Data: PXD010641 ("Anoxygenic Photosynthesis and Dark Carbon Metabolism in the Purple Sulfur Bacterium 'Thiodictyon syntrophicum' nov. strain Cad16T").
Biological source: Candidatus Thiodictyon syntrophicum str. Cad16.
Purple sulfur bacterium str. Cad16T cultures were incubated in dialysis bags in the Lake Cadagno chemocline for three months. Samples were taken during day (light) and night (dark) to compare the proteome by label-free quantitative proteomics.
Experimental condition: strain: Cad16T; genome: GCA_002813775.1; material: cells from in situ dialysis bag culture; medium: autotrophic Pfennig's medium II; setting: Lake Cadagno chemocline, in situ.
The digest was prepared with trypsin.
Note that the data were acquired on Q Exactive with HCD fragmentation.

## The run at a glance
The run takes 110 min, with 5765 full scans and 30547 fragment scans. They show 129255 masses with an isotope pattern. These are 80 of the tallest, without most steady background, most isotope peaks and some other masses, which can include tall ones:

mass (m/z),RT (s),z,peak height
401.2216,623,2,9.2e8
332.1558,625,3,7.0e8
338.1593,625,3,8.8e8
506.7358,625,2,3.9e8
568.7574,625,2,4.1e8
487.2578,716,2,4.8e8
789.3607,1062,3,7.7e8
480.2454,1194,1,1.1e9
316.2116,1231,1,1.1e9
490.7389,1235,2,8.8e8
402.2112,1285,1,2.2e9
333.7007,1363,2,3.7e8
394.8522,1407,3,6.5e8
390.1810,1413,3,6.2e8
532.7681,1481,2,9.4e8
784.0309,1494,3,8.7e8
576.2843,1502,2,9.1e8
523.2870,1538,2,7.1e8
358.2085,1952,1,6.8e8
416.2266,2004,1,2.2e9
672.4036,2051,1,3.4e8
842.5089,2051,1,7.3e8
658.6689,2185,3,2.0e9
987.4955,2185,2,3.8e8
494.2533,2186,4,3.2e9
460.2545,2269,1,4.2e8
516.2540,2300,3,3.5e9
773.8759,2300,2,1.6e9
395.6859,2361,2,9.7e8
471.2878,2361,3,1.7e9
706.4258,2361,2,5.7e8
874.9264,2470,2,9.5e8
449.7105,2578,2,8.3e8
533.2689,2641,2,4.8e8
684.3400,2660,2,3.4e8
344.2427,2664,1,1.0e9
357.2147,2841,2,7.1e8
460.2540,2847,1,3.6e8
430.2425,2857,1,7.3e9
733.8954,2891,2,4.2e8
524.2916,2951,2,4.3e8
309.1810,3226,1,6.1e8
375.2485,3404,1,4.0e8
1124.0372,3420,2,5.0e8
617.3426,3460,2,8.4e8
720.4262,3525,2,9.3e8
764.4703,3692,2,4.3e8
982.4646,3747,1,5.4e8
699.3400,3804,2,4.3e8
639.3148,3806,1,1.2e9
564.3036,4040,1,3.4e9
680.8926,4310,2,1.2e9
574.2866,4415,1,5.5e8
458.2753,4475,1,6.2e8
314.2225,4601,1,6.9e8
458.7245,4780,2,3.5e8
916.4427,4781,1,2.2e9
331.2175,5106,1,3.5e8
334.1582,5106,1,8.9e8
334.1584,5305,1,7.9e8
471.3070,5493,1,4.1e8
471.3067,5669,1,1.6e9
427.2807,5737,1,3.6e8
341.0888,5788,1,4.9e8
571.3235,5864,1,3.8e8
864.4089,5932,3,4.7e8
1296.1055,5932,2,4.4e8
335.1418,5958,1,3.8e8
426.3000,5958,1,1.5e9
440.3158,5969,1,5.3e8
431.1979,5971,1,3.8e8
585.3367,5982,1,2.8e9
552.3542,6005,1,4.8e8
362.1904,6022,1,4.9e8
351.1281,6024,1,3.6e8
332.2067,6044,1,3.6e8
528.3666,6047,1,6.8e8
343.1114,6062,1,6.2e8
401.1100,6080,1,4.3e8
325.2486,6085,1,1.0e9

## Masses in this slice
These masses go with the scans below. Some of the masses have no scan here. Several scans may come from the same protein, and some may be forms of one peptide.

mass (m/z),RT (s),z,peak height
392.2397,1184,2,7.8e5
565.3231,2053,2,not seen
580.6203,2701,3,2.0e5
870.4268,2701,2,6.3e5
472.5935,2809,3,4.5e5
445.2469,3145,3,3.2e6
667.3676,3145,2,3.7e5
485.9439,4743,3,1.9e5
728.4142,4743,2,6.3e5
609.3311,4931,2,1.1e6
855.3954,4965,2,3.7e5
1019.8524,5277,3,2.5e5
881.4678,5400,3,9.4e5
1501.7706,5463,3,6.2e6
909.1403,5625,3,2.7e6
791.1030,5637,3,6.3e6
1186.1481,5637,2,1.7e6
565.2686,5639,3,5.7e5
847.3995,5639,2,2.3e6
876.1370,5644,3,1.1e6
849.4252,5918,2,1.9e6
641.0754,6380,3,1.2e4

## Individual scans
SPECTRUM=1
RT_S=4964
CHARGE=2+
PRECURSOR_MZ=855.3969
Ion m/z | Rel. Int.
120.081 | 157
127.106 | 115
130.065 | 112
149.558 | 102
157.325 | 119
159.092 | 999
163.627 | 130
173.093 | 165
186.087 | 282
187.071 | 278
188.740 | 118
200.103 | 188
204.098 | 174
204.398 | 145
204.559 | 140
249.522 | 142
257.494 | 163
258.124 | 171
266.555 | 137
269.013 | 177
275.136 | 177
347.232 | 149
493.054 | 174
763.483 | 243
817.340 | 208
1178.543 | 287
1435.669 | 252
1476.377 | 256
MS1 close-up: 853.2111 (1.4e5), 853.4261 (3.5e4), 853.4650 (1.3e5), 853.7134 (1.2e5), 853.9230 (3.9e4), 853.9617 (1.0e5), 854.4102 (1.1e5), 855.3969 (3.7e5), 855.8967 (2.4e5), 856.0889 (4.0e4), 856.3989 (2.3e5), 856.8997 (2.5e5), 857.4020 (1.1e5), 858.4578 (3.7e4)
Annotation:
* 204.098 = y2 +QG
* 275.136 = y3 +A
* 1178.543 = b11
* 1435.669 = b13 +WA
* 186.087 = y2-H2O
* 187.071 = y2-NH3
* 173.093 = internal-TA
* 200.103 = internal-AQ
* 258.124 = internal-WA
* 120.081 = immonium F
* 159.092 = immonium W
Interpretation: LPETAAAM(ox)ETFWAAQG - toss-up, 60%; something else - toss-up, 40%

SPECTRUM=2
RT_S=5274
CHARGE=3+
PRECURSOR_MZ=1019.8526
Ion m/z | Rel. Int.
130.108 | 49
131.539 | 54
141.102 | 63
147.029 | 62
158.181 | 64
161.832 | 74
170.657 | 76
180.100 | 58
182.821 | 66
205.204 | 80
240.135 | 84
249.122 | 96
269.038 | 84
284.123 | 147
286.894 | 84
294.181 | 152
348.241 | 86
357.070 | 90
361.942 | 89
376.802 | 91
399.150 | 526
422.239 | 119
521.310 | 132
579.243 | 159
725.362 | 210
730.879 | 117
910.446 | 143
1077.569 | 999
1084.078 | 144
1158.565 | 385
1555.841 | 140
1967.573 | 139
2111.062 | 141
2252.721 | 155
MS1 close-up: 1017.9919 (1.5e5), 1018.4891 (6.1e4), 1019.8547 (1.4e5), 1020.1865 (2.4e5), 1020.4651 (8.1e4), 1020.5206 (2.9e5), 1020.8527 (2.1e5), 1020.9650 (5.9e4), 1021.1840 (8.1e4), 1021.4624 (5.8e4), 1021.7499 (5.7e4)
Annotation:
* 294.181 = y2 +FK
* 422.239 = y3 +Q
* 521.310 = y4 +V
* 725.362 = y6 +GM(ox)
* 910.446 = y8 +NA
* 1158.565 = y10 +FT
* 1077.569 = b11
* 249.122 = internal-FT
* 284.123 = internal-PAD
* 399.150 = internal-PADD
Interpretation: GHQPVASSSLIPADDPTLLFTNAGM(ox)VQFK - very likely, 90%

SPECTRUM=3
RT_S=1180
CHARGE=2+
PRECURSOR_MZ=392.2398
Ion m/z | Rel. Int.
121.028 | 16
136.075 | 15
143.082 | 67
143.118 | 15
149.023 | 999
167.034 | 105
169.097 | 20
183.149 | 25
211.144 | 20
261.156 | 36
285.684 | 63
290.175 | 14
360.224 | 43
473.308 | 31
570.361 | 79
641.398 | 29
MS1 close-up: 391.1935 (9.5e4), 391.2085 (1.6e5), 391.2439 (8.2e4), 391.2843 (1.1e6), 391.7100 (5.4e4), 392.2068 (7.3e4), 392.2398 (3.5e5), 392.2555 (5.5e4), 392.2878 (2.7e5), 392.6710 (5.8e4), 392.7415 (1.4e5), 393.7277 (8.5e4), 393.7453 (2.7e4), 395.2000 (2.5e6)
Annotation:
* 261.156 = y3 +GGK
* 360.224 = y4 +V
* 473.308 = y5 +L
* 570.361 = y6 +P
* 285.684 = y6²⁺
* 641.398 = y7 +A
* 143.082 = b2 +AA
Interpretation: AAAPLVGGK - near certain, 99%

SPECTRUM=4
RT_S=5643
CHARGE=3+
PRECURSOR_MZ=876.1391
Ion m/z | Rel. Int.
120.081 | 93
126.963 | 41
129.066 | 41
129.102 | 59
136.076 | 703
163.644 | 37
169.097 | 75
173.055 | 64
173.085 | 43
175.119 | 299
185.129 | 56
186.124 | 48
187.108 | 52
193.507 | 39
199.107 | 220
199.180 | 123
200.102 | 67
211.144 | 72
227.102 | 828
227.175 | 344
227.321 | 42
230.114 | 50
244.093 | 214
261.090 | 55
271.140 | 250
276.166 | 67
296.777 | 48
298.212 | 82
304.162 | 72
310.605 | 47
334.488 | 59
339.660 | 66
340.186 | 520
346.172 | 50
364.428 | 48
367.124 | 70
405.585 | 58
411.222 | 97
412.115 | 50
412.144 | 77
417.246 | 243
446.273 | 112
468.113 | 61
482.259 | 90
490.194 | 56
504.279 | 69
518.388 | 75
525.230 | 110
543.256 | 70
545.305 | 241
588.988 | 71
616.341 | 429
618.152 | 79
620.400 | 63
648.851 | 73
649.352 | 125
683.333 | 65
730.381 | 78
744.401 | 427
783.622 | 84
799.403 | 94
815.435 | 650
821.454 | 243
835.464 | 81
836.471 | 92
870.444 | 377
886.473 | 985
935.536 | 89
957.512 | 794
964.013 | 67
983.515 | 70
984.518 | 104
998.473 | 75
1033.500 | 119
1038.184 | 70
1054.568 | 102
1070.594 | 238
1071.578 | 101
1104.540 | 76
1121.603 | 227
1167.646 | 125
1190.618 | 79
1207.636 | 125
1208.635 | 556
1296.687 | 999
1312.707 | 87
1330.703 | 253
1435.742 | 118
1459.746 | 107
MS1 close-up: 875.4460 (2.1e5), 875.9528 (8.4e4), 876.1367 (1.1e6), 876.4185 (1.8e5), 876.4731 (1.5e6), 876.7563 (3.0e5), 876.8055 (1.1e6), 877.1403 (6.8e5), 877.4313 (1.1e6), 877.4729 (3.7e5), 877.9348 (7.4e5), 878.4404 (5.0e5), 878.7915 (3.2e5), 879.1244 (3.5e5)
Annotation:
* 175.119 = y1 +R
* 304.162 = y2 +E
* 417.246 = y3 +I
* 545.305 = y4 +Q
* 616.341 = y5 +A
* 744.401 = y6 +Q
* 815.435 = y7 +A
* 886.473 = y8 +A
* 957.512 = y9 +A
* 1070.594 = y10 +L
* 1296.687 = y12 +PE
* 648.851 = y12²⁺
* 1459.746 = y13 +Y
* 730.381 = y13²⁺
* 227.175 = b2 +LI
* 298.212 = b3 +A
* 1167.646 = b12
* 1330.703 = b13 +Y
* 1312.707 = b13-H2O
* 199.180 = a2
* 129.066 = internal-GA
* 169.097 = internal-AP
* 185.129 = internal-IA
* 199.107 = internal-PE-CO
* 200.102 = internal-AQ
* 211.144 = internal-PL
* 227.102 = internal-PE
* 261.090 = internal-EM
* 271.140 = internal-AAQ
* 340.186 = internal-PEL
* 411.222 = internal-PELA
* 482.259 = internal-PELAA
* 136.076 = immonium Y
Interpretation: LIAPLVTEMGAAYPELAAAQAQIER - near certain, 99%

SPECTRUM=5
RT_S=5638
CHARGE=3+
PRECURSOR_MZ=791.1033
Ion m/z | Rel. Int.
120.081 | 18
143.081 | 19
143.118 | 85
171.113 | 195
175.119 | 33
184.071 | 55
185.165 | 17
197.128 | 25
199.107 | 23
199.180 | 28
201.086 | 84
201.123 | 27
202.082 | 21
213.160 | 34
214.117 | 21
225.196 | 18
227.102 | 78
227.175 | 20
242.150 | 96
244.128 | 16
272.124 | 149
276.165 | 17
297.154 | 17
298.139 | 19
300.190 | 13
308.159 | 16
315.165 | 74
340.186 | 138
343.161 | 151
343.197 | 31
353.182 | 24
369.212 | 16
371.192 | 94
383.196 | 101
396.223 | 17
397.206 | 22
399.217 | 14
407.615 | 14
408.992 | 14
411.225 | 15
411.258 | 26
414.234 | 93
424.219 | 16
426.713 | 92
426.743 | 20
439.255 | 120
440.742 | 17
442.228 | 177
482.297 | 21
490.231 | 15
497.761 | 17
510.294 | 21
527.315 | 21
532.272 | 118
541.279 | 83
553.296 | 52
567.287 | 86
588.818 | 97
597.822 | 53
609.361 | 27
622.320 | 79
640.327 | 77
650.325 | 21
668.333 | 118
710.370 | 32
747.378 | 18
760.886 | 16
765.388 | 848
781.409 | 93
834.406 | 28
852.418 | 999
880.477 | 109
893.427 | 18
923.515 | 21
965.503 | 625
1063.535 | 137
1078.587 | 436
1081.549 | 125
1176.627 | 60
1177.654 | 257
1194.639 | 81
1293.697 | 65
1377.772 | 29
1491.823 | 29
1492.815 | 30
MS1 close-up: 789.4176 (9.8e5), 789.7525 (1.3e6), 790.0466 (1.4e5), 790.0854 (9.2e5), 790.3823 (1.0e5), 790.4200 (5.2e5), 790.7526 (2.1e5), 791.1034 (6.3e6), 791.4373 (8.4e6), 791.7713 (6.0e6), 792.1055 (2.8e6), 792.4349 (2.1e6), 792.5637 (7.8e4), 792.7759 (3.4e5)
Annotation:
* 175.119 = y1 +R
* 276.165 = y2 +T
* 567.287 = y5 +GFS
* 765.388 = y7 +PT
* 383.196 = y7²⁺
* 852.418 = y8 +S
* 426.713 = y8²⁺
* 965.503 = y9 +I
* 1078.587 = y10 +L
* 1177.654 = y11 +V
* 1377.772 = y13 +SL
* 1491.823 = y14 +N
* 171.113 = b2 +VA
* 242.150 = b3 +A
* 371.192 = b4 +E
* 442.228 = b5 +A
* 781.409 = b8 +PEL
* 880.477 = b9 +V
* 1081.549 = b11 +NS
* 1194.639 = b12 +L
* 1293.697 = b13 +V
* 747.378 = y7-H2O
* 834.406 = y8-H2O
* 353.182 = b4-H2O
* 424.219 = b5-H2O
* 1063.535 = b11-H2O
* 1176.627 = b12-H2O
* 143.118 = a2
* 343.197 = a4
* 414.234 = a5
* 143.081 = internal-AA
* 184.071 = internal-NS-H2O
* 185.165 = internal-LV-CO
* 199.107 = internal-PT
* 199.180 = internal-LI-CO
* 201.086 = internal-AE
* 201.123 = internal-SL
* 202.082 = internal-NS
* 213.160 = internal-LV
* 214.117 = internal-VN
* 227.102 = internal-PE
* 227.175 = internal-LI
* 272.124 = internal-AAE
* 297.154 = internal-NSL-H2O
* 298.139 = internal-EAP
* 300.190 = internal-SLV
* 315.165 = internal-NSL
* 340.186 = internal-PEL
* 343.161 = internal-AAEA
* 411.225 = internal-APEL
* 411.258 = internal-LISP
* 439.255 = internal-PELV
* 490.231 = internal-PTGFS
* 553.296 = internal-PELVN
* 640.327 = internal-PELVNS
* 120.081 = immonium F
* 1492.815 = y14 M+1
Interpretation: VAAEAPELVNSLVLISPTGFSTR - near certain, 99%

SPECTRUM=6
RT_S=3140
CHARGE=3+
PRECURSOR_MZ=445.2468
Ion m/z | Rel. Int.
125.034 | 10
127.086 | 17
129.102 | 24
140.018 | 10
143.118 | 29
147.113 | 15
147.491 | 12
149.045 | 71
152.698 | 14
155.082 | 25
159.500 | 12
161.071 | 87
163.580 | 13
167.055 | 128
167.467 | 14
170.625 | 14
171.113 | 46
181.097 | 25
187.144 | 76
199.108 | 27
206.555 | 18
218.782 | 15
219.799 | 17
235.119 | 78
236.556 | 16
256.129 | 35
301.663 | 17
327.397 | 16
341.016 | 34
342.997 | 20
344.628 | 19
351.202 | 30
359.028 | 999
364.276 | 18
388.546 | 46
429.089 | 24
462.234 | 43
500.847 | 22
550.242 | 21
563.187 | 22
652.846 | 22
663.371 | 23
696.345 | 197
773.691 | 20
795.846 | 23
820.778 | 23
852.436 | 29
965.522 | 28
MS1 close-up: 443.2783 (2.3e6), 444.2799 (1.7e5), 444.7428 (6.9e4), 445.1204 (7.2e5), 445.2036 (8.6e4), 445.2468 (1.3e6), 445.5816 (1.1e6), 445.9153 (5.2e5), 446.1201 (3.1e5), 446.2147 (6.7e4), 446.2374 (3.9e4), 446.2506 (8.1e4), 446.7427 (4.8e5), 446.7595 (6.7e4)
Annotation:
* 147.113 = y1 +K
* 462.234 = y3 +WE
* 696.345 = y5 +PH
* 852.436 = y7 +GV
* 965.522 = y8 +L
* 388.546 = y10³⁺ +PT
* 171.113 = b2 +IG
* 129.102 = y1-H2O
* 351.202 = b4-H2O
* 143.118 = a2
Interpretation: IGPTLGVPHWEK - near certain, 99%

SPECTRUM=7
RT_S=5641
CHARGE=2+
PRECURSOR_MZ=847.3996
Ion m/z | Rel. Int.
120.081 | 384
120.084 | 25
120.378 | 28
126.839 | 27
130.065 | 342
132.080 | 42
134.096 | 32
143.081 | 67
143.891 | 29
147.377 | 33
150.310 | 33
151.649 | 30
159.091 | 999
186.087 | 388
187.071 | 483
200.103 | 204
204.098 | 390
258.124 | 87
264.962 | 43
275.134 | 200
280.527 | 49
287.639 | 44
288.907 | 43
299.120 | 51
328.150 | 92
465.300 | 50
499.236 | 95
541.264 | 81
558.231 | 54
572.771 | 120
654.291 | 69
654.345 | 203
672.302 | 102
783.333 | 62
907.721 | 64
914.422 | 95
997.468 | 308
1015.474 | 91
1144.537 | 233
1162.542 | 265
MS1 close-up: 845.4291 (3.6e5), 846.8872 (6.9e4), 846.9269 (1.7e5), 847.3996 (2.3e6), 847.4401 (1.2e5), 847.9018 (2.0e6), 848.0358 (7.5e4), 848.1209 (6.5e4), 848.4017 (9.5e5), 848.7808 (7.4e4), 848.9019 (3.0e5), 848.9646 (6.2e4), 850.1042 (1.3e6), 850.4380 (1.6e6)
Annotation:
* 204.098 = y2 +QG
* 275.134 = y3 +A
* 654.345 = b7
* 914.422 = b9 +ME
* 1015.474 = b10 +T
* 1162.542 = b11 +F
* 186.087 = y2-H2O
* 187.071 = y2-NH3
* 997.468 = b10-H2O
* 1144.537 = b11-H2O
* 143.081 = internal-AA
* 200.103 = internal-AQ
* 258.124 = internal-WA
* 328.150 = internal-PET
* 541.264 = internal-PETAAA
* 120.081 = immonium F
* 159.091 = immonium W
Interpretation: LPETAAAMETFWAAQG - very likely, 90%

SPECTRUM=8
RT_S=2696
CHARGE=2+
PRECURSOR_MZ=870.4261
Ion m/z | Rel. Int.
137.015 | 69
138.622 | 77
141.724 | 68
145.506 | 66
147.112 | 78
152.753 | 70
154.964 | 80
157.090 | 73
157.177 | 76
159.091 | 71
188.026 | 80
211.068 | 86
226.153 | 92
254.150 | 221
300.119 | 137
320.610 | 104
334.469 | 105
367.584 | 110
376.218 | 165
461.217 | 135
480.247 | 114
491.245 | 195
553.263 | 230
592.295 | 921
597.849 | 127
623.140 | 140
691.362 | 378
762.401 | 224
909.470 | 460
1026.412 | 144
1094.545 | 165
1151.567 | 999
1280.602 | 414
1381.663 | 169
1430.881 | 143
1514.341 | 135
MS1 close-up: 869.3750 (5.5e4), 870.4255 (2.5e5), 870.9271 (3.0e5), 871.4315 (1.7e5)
Annotation:
* 147.112 = y1 +K
* 376.218 = y3 +TQ
* 491.245 = y4 +D
* 592.295 = y5 +T
* 691.362 = y6 +V
* 762.401 = y7 +A
* 909.470 = y8 +F
* 1094.545 = y10 +GQ
* 1151.567 = y11 +G
* 1280.602 = y12 +E
* 1381.663 = y13 +T
* 254.150 = b3-H2O
Interpretation: GTLSTEGGQFAVTDTQK - near certain, 99%

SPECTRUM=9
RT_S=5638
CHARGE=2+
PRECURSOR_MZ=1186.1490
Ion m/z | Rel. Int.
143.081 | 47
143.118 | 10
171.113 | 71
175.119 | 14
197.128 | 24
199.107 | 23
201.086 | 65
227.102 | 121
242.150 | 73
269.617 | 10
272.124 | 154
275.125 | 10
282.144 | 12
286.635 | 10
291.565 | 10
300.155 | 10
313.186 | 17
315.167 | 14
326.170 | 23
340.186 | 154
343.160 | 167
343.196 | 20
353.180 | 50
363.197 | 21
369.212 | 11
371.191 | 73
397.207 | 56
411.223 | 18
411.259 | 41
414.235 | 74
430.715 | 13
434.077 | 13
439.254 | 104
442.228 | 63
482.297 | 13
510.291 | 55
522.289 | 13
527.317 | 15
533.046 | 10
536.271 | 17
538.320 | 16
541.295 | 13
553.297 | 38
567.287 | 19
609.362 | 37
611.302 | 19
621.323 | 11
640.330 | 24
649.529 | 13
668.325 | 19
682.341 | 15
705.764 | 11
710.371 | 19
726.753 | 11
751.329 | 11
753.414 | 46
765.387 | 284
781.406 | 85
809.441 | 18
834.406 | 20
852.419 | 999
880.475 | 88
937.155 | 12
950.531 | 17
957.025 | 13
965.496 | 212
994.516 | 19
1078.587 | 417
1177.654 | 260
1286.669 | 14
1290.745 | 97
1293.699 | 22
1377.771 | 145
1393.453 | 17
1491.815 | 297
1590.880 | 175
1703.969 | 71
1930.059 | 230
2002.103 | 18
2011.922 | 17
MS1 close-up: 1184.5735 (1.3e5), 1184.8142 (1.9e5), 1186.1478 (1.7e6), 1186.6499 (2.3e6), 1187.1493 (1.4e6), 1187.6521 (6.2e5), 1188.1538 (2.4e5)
The same neutral mass as scan 5, in a different charge state and at about the same time. Shared peaks include that scan's y5, y7, y8, y9, y10, y11, y13 and y14.
Annotation:
* 175.119 = y1 +R
* 363.197 = y3 +ST
* 567.287 = y5 +GF
* 765.387 = y7 +PT
* 852.419 = y8 +S
* 965.496 = y9 +I
* 1078.587 = y10 +L
* 1177.654 = y11 +V
* 1290.745 = y12 +L
* 1377.771 = y13 +S
* 1491.815 = y14 +N
* 1590.880 = y15 +V
* 1930.059 = y18 +PEL
* 171.113 = b2 +VA
* 242.150 = b3 +A
* 371.191 = b4 +E
* 442.228 = b5 +A
* 668.325 = b7 +PE
* 781.406 = b8 +L
* 880.475 = b9 +V
* 994.516 = b10 +N
* 1293.699 = b13 +SLV
* 834.406 = y8-H2O
* 957.025 = y18-NH3²⁺
* 353.180 = b4-H2O
* 143.118 = a2
* 343.196 = a4
* 414.235 = a5
* 640.330 = a7
* 753.414 = a8
* 143.081 = internal-AA
* 199.107 = internal-PT
* 201.086 = internal-AE
* 227.102 = internal-PE
* 272.124 = internal-AAE
* 315.167 = internal-NSL
* 340.186 = internal-PEL
* 343.160 = internal-AAEA
* 411.223 = internal-APEL
* 411.259 = internal-LISP
* 439.254 = internal-PELV
* 553.297 = internal-PELVN
Interpretation: VAAEAPELVNSLVLISPTGFSTR - near certain, 99%

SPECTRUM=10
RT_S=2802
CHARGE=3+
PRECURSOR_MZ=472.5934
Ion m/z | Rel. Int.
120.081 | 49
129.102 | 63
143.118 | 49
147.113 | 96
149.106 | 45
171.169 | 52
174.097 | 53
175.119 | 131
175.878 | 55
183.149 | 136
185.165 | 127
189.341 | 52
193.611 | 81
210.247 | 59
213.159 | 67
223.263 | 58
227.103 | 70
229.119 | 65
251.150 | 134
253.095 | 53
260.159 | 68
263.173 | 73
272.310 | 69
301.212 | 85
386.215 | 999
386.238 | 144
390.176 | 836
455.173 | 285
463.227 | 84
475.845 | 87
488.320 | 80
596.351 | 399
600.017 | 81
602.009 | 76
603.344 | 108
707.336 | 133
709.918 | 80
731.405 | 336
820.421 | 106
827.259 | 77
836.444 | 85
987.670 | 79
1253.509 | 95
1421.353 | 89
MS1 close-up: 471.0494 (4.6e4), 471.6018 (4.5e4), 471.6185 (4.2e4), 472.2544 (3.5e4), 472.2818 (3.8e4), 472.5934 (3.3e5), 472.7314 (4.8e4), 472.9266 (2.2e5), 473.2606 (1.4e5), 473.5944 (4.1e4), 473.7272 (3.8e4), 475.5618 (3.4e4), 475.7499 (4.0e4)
Annotation:
* 175.119 = y1 +R
* 386.215 = y4 +PGG
* 193.611 = y4²⁺
* 596.351 = y6 +PI
* 251.150 = b2 +LH
* 707.336 = b6
* 820.421 = b7 +L
* 463.227 = b4-H2O
Interpretation: LHTEPELPIPGGR - very likely, 90%

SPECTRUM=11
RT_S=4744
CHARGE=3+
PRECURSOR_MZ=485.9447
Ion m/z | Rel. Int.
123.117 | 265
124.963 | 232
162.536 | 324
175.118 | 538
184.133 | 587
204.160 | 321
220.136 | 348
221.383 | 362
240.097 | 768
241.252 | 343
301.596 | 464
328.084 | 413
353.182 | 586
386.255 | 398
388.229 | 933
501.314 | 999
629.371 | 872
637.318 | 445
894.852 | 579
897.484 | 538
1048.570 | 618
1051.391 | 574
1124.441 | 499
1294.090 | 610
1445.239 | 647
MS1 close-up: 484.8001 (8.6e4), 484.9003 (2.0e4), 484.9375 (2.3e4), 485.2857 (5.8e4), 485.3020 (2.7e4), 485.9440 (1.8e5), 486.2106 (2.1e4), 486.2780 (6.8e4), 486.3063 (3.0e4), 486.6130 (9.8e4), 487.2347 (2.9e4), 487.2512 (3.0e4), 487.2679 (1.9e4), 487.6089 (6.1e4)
Annotation:
* 175.118 = y1 +R
* 388.229 = y3 +VN
* 501.314 = y4 +L
* 629.371 = y5 +Q
* 240.097 = b2-H2O
* 353.182 = b3-H2O
Interpretation: EQLITIEQLVNR - very likely, 90%

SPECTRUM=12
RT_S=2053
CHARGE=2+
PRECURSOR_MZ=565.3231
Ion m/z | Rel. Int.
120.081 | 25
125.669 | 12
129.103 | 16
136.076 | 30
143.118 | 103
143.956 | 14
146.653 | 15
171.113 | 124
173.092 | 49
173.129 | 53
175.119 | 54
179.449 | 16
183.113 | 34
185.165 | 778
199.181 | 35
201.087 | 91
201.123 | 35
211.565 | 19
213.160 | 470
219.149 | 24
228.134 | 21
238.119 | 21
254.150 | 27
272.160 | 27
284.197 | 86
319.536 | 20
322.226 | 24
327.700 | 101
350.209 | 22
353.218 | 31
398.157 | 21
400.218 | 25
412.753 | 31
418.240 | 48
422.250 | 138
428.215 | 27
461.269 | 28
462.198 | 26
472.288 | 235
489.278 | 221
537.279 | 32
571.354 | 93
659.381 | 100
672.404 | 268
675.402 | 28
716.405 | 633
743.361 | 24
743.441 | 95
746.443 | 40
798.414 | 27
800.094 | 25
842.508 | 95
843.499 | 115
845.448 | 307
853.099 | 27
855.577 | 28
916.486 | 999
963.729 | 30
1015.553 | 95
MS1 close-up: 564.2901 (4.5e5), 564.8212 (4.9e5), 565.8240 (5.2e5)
Annotation:
* 175.119 = y1 +R
* 418.240 = y4 +SGV
* 489.278 = y5 +A
* 659.381 = y7 +GI
* 716.405 = y8 +G
* 845.448 = y9 +E
* 916.486 = y10 +A
* 1015.553 = y11 +V
* 213.160 = b2 +IV
* 284.197 = b3 +A
* 185.165 = a2
* 143.118 = internal-VA-CO
* 171.113 = internal-VA
* 173.092 = internal-AE-CO
* 201.087 = internal-AE
* 228.134 = internal-GGI
* 254.150 = internal-IAS-H2O
* 272.160 = internal-IAS
Interpretation: IVAEGGIASGVR selected as M+1 - near certain, 99%

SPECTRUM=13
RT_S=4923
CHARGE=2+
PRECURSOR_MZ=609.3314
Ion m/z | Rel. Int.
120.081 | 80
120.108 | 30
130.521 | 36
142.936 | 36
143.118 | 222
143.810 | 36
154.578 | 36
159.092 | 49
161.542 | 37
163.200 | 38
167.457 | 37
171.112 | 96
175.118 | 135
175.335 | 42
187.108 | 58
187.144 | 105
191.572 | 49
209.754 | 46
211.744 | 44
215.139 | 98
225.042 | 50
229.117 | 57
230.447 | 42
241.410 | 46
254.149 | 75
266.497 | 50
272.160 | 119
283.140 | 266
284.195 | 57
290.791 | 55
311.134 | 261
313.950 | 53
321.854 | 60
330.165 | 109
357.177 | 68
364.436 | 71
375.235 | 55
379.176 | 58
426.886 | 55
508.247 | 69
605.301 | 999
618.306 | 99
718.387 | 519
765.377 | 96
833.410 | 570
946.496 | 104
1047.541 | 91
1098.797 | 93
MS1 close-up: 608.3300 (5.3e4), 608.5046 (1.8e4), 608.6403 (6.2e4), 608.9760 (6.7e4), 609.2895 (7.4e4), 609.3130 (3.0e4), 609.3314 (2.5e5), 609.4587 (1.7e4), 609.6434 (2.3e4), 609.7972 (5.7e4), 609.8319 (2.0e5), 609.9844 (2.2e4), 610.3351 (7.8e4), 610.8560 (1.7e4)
Annotation:
* 175.118 = y1 +R
* 508.247 = y4 +GFE
* 605.301 = y5 +P
* 718.387 = y6 +L
* 833.410 = y7 +D
* 946.496 = y8 +L
* 1047.541 = y9 +T
* 171.112 = b2 +GL
* 272.160 = b3 +T
* 254.149 = b3-H2O
* 143.118 = a2
* 187.144 = internal-LT-CO
* 215.139 = internal-LT
* 229.117 = internal-LD
* 330.165 = internal-TLD
* 120.081 = immonium F
Interpretation: GLTLDLPGFER - near certain, 99%

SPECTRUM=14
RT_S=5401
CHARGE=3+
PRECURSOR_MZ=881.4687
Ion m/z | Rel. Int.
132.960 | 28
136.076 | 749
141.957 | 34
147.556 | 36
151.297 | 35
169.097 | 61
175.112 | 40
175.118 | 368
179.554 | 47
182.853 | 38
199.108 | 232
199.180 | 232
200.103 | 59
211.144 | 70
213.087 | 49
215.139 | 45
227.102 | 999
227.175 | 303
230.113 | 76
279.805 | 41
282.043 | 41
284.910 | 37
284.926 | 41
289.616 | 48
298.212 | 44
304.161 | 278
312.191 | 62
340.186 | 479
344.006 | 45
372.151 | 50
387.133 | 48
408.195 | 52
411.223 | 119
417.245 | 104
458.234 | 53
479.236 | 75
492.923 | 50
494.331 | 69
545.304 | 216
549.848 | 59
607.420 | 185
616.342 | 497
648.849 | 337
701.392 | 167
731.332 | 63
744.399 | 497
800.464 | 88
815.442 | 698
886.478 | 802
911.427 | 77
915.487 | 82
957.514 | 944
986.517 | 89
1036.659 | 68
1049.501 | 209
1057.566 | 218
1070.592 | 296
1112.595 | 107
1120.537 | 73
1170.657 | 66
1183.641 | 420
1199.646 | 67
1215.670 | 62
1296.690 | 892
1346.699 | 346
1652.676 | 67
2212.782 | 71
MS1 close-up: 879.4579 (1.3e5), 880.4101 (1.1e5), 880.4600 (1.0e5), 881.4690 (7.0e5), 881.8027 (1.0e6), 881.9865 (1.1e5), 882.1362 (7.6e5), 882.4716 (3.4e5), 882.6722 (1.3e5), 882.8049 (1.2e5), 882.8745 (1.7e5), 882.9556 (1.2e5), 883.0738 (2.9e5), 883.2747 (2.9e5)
Against scan 4, this peptide measures about 15.99 Da heavier. Recurring here: scan 4's y5, y6, y7, y8, y9, y10, y12 and y12²⁺. Moved by the same mass: that scan's b12 to 1183.641, b13 to 1346.699.
Annotation:
* 175.118 = y1 +R
* 304.161 = y2 +E
* 417.245 = y3 +I
* 545.304 = y4 +Q
* 616.342 = y5 +A
* 744.399 = y6 +Q
* 815.442 = y7 +A
* 886.478 = y8 +A
* 957.514 = y9 +A
* 1070.592 = y10 +L
* 1199.646 = y11 +E
* 1296.690 = y12 +P
* 648.849 = y12²⁺
* 227.175 = b2 +LI
* 298.212 = b3 +A
* 607.420 = b6 +PLV
* 1112.595 = b11
* 1183.641 = b12 +A
* 1346.699 = b13 +Y
* 199.180 = a2
* 169.097 = internal-AP
* 199.108 = internal-PE-CO
* 200.103 = internal-AQ
* 211.144 = internal-PL
* 227.102 = internal-PE
* 340.186 = internal-PEL
* 411.223 = internal-PELA
* 136.076 = immonium Y
Interpretation: LIAPLVTEM(ox)GAAYPELAAAQAQIER - near certain, 99%

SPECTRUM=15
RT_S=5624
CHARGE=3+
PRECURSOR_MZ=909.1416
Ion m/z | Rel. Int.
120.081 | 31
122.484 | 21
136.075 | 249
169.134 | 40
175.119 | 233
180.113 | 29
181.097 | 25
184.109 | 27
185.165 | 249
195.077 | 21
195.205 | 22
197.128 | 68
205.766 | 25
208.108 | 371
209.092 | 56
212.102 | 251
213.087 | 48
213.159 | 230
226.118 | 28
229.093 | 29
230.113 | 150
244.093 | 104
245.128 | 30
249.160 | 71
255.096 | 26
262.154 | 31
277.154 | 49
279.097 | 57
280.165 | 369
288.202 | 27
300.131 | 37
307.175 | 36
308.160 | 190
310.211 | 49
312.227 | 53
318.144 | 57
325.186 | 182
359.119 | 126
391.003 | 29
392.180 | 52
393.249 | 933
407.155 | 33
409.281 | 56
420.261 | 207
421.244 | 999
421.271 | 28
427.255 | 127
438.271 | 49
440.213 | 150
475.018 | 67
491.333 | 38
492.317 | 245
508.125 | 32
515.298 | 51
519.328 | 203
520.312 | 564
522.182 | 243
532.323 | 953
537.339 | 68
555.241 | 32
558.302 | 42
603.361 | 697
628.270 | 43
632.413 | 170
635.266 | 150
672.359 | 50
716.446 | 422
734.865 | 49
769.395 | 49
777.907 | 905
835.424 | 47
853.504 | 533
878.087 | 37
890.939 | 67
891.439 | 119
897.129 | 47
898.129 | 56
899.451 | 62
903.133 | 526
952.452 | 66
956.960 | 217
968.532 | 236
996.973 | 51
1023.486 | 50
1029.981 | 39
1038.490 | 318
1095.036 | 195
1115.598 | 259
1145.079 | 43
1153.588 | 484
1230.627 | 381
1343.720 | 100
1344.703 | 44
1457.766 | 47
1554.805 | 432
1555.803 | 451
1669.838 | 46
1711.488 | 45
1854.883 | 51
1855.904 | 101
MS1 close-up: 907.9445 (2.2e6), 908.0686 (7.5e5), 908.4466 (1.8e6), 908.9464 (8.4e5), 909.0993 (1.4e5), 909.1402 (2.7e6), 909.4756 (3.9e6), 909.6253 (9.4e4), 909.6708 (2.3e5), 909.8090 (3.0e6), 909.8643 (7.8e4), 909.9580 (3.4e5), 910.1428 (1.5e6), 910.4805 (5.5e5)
Annotation:
* 175.119 = y1 +R
* 288.202 = y2 +L
* 532.323 = y4 +PF
* 603.361 = y5 +A
* 716.446 = y6 +L
* 853.504 = y7 +H
* 427.255 = y7²⁺
* 968.532 = y8 +D
* 1115.598 = y9 +F
* 558.302 = y9²⁺
* 1230.627 = y10 +D
* 1343.720 = y11 +I
* 672.359 = y11²⁺
* 1554.805 = y13 +PN
* 777.907 = y13²⁺
* 1669.838 = y14 +D
* 835.424 = y14²⁺
* 899.451 = y15²⁺ +Q
* 956.960 = y16²⁺ +D
* 1038.490 = y17²⁺ +Y
* 1095.036 = y18²⁺ +I
* 226.118 = b2 +QP
* 325.186 = b3 +V
* 438.271 = b4 +L
* 537.339 = b5 +V
* 515.298 = y4-NH3
* 769.395 = y13-NH3²⁺
* 890.939 = y15-NH3²⁺
* 1029.981 = y17-NH3²⁺
* 208.108 = b2-H2O
* 209.092 = b2-NH3
* 307.175 = b3-H2O
* 308.160 = b3-NH3
* 420.261 = b4-H2O
* 421.244 = b4-NH3
* 519.328 = b5-H2O
* 520.312 = b5-NH3
* 632.413 = b6-H2O
* 1153.588 = b10-H2O
* 1854.883 = b16-H2O
* 996.973 = b17-NH3²⁺
* 903.133 = precursor-H2O³⁺
* 169.134 = internal-PV-CO
* 184.109 = internal-PN-CO
* 185.165 = internal-VL-CO
* 197.128 = internal-PV
* 212.102 = internal-PN
* 213.087 = internal-DP
* 213.159 = internal-VL
* 244.093 = internal-DQ
* 245.128 = internal-PF
* 249.160 = internal-IY-CO
* 277.154 = internal-IY
* 279.097 = internal-YD
* 310.211 = internal-PVL
* 312.227 = internal-VLV
* 359.119 = internal-DQD
* 392.180 = internal-IYD
* 407.155 = internal-YDQ
* 409.281 = internal-PVLV
* 440.213 = internal-DPNI
* 522.182 = internal-YDQD
* 120.081 = immonium F
* 136.075 = immonium Y
* 891.439 = y15-NH3²⁺ M+1
* 1555.803 = y13 M+1
Interpretation: QPVLVIYDQDPNIDFDHLAPFLR - near certain, 99%

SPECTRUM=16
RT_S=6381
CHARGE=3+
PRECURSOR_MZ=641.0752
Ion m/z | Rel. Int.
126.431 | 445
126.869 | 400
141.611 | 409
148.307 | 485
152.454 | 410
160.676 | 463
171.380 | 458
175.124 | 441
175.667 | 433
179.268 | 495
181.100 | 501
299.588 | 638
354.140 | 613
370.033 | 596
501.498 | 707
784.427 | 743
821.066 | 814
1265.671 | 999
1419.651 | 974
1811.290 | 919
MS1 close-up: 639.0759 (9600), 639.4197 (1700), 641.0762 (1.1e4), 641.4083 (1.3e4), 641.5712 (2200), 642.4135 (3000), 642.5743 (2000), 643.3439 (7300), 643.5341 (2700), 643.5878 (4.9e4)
Annotation: -
Interpretation: unassigned

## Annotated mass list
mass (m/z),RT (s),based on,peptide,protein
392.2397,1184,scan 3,AAAPLVGGK,alaS
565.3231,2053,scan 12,IVAEGGIASGVR selected as M+1,alaS
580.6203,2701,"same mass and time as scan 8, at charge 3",GTLSTEGGQFAVTDTQK,alaS
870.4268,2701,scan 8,GTLSTEGGQFAVTDTQK,alaS
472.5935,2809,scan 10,LHTEPELPIPGGR,alaS
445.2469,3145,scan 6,IGPTLGVPHWEK,Alpha/beta hydrolase (A0A2K8UK89)
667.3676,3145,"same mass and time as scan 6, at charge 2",IGPTLGVPHWEK,Alpha/beta hydrolase (A0A2K8UK89)
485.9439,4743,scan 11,EQLITIEQLVNR,alaS
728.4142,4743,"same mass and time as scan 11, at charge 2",EQLITIEQLVNR,alaS
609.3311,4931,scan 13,GLTLDLPGFER,alaS
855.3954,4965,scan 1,LPETAAAM(ox)ETFWAAQG (uncertain),"Alpha/beta hydrolase (A0A2K8UK89), if the peptide is right"
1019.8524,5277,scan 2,GHQPVASSSLIPADDPTLLFTNAGM(ox)VQFK,alaS
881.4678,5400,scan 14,LIAPLVTEM(ox)GAAYPELAAAQAQIER,alaS
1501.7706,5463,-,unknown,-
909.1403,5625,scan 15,QPVLVIYDQDPNIDFDHLAPFLR,Alpha/beta hydrolase (A0A2K8UK89)
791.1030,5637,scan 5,VAAEAPELVNSLVLISPTGFSTR,Alpha/beta hydrolase (A0A2K8UK89)
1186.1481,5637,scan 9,VAAEAPELVNSLVLISPTGFSTR,Alpha/beta hydrolase (A0A2K8UK89)
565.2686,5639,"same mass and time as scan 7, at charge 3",LPETAAAMETFWAAQG,Alpha/beta hydrolase (A0A2K8UK89)
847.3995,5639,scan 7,LPETAAAMETFWAAQG,Alpha/beta hydrolase (A0A2K8UK89)
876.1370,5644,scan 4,LIAPLVTEMGAAYPELAAAQAQIER,alaS
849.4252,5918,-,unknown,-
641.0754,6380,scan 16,unknown,-

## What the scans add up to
- Scans 2, 3, 4, 8, 10, 11, 12, 13 and 14: 8 peptides of Alanine--tRNA ligase (alaS, A0A2K8UFT4, Candidatus Thiodictyon). These scans cover residues 19-47, 324-348, 407-417, 500-516, 598-609, 673-684, 825-833 and 866-878 of its 888 residues.
- Scans 5, 6, 7, 9 and 15: 4 peptides of Alpha/beta hydrolase (THSYN_32185, A0A2K8UK89, Candidatus Thiodictyon). These scans cover residues 137-159, 249-271 and 281-308 of its 308 residues. Scan 1 may belong here too.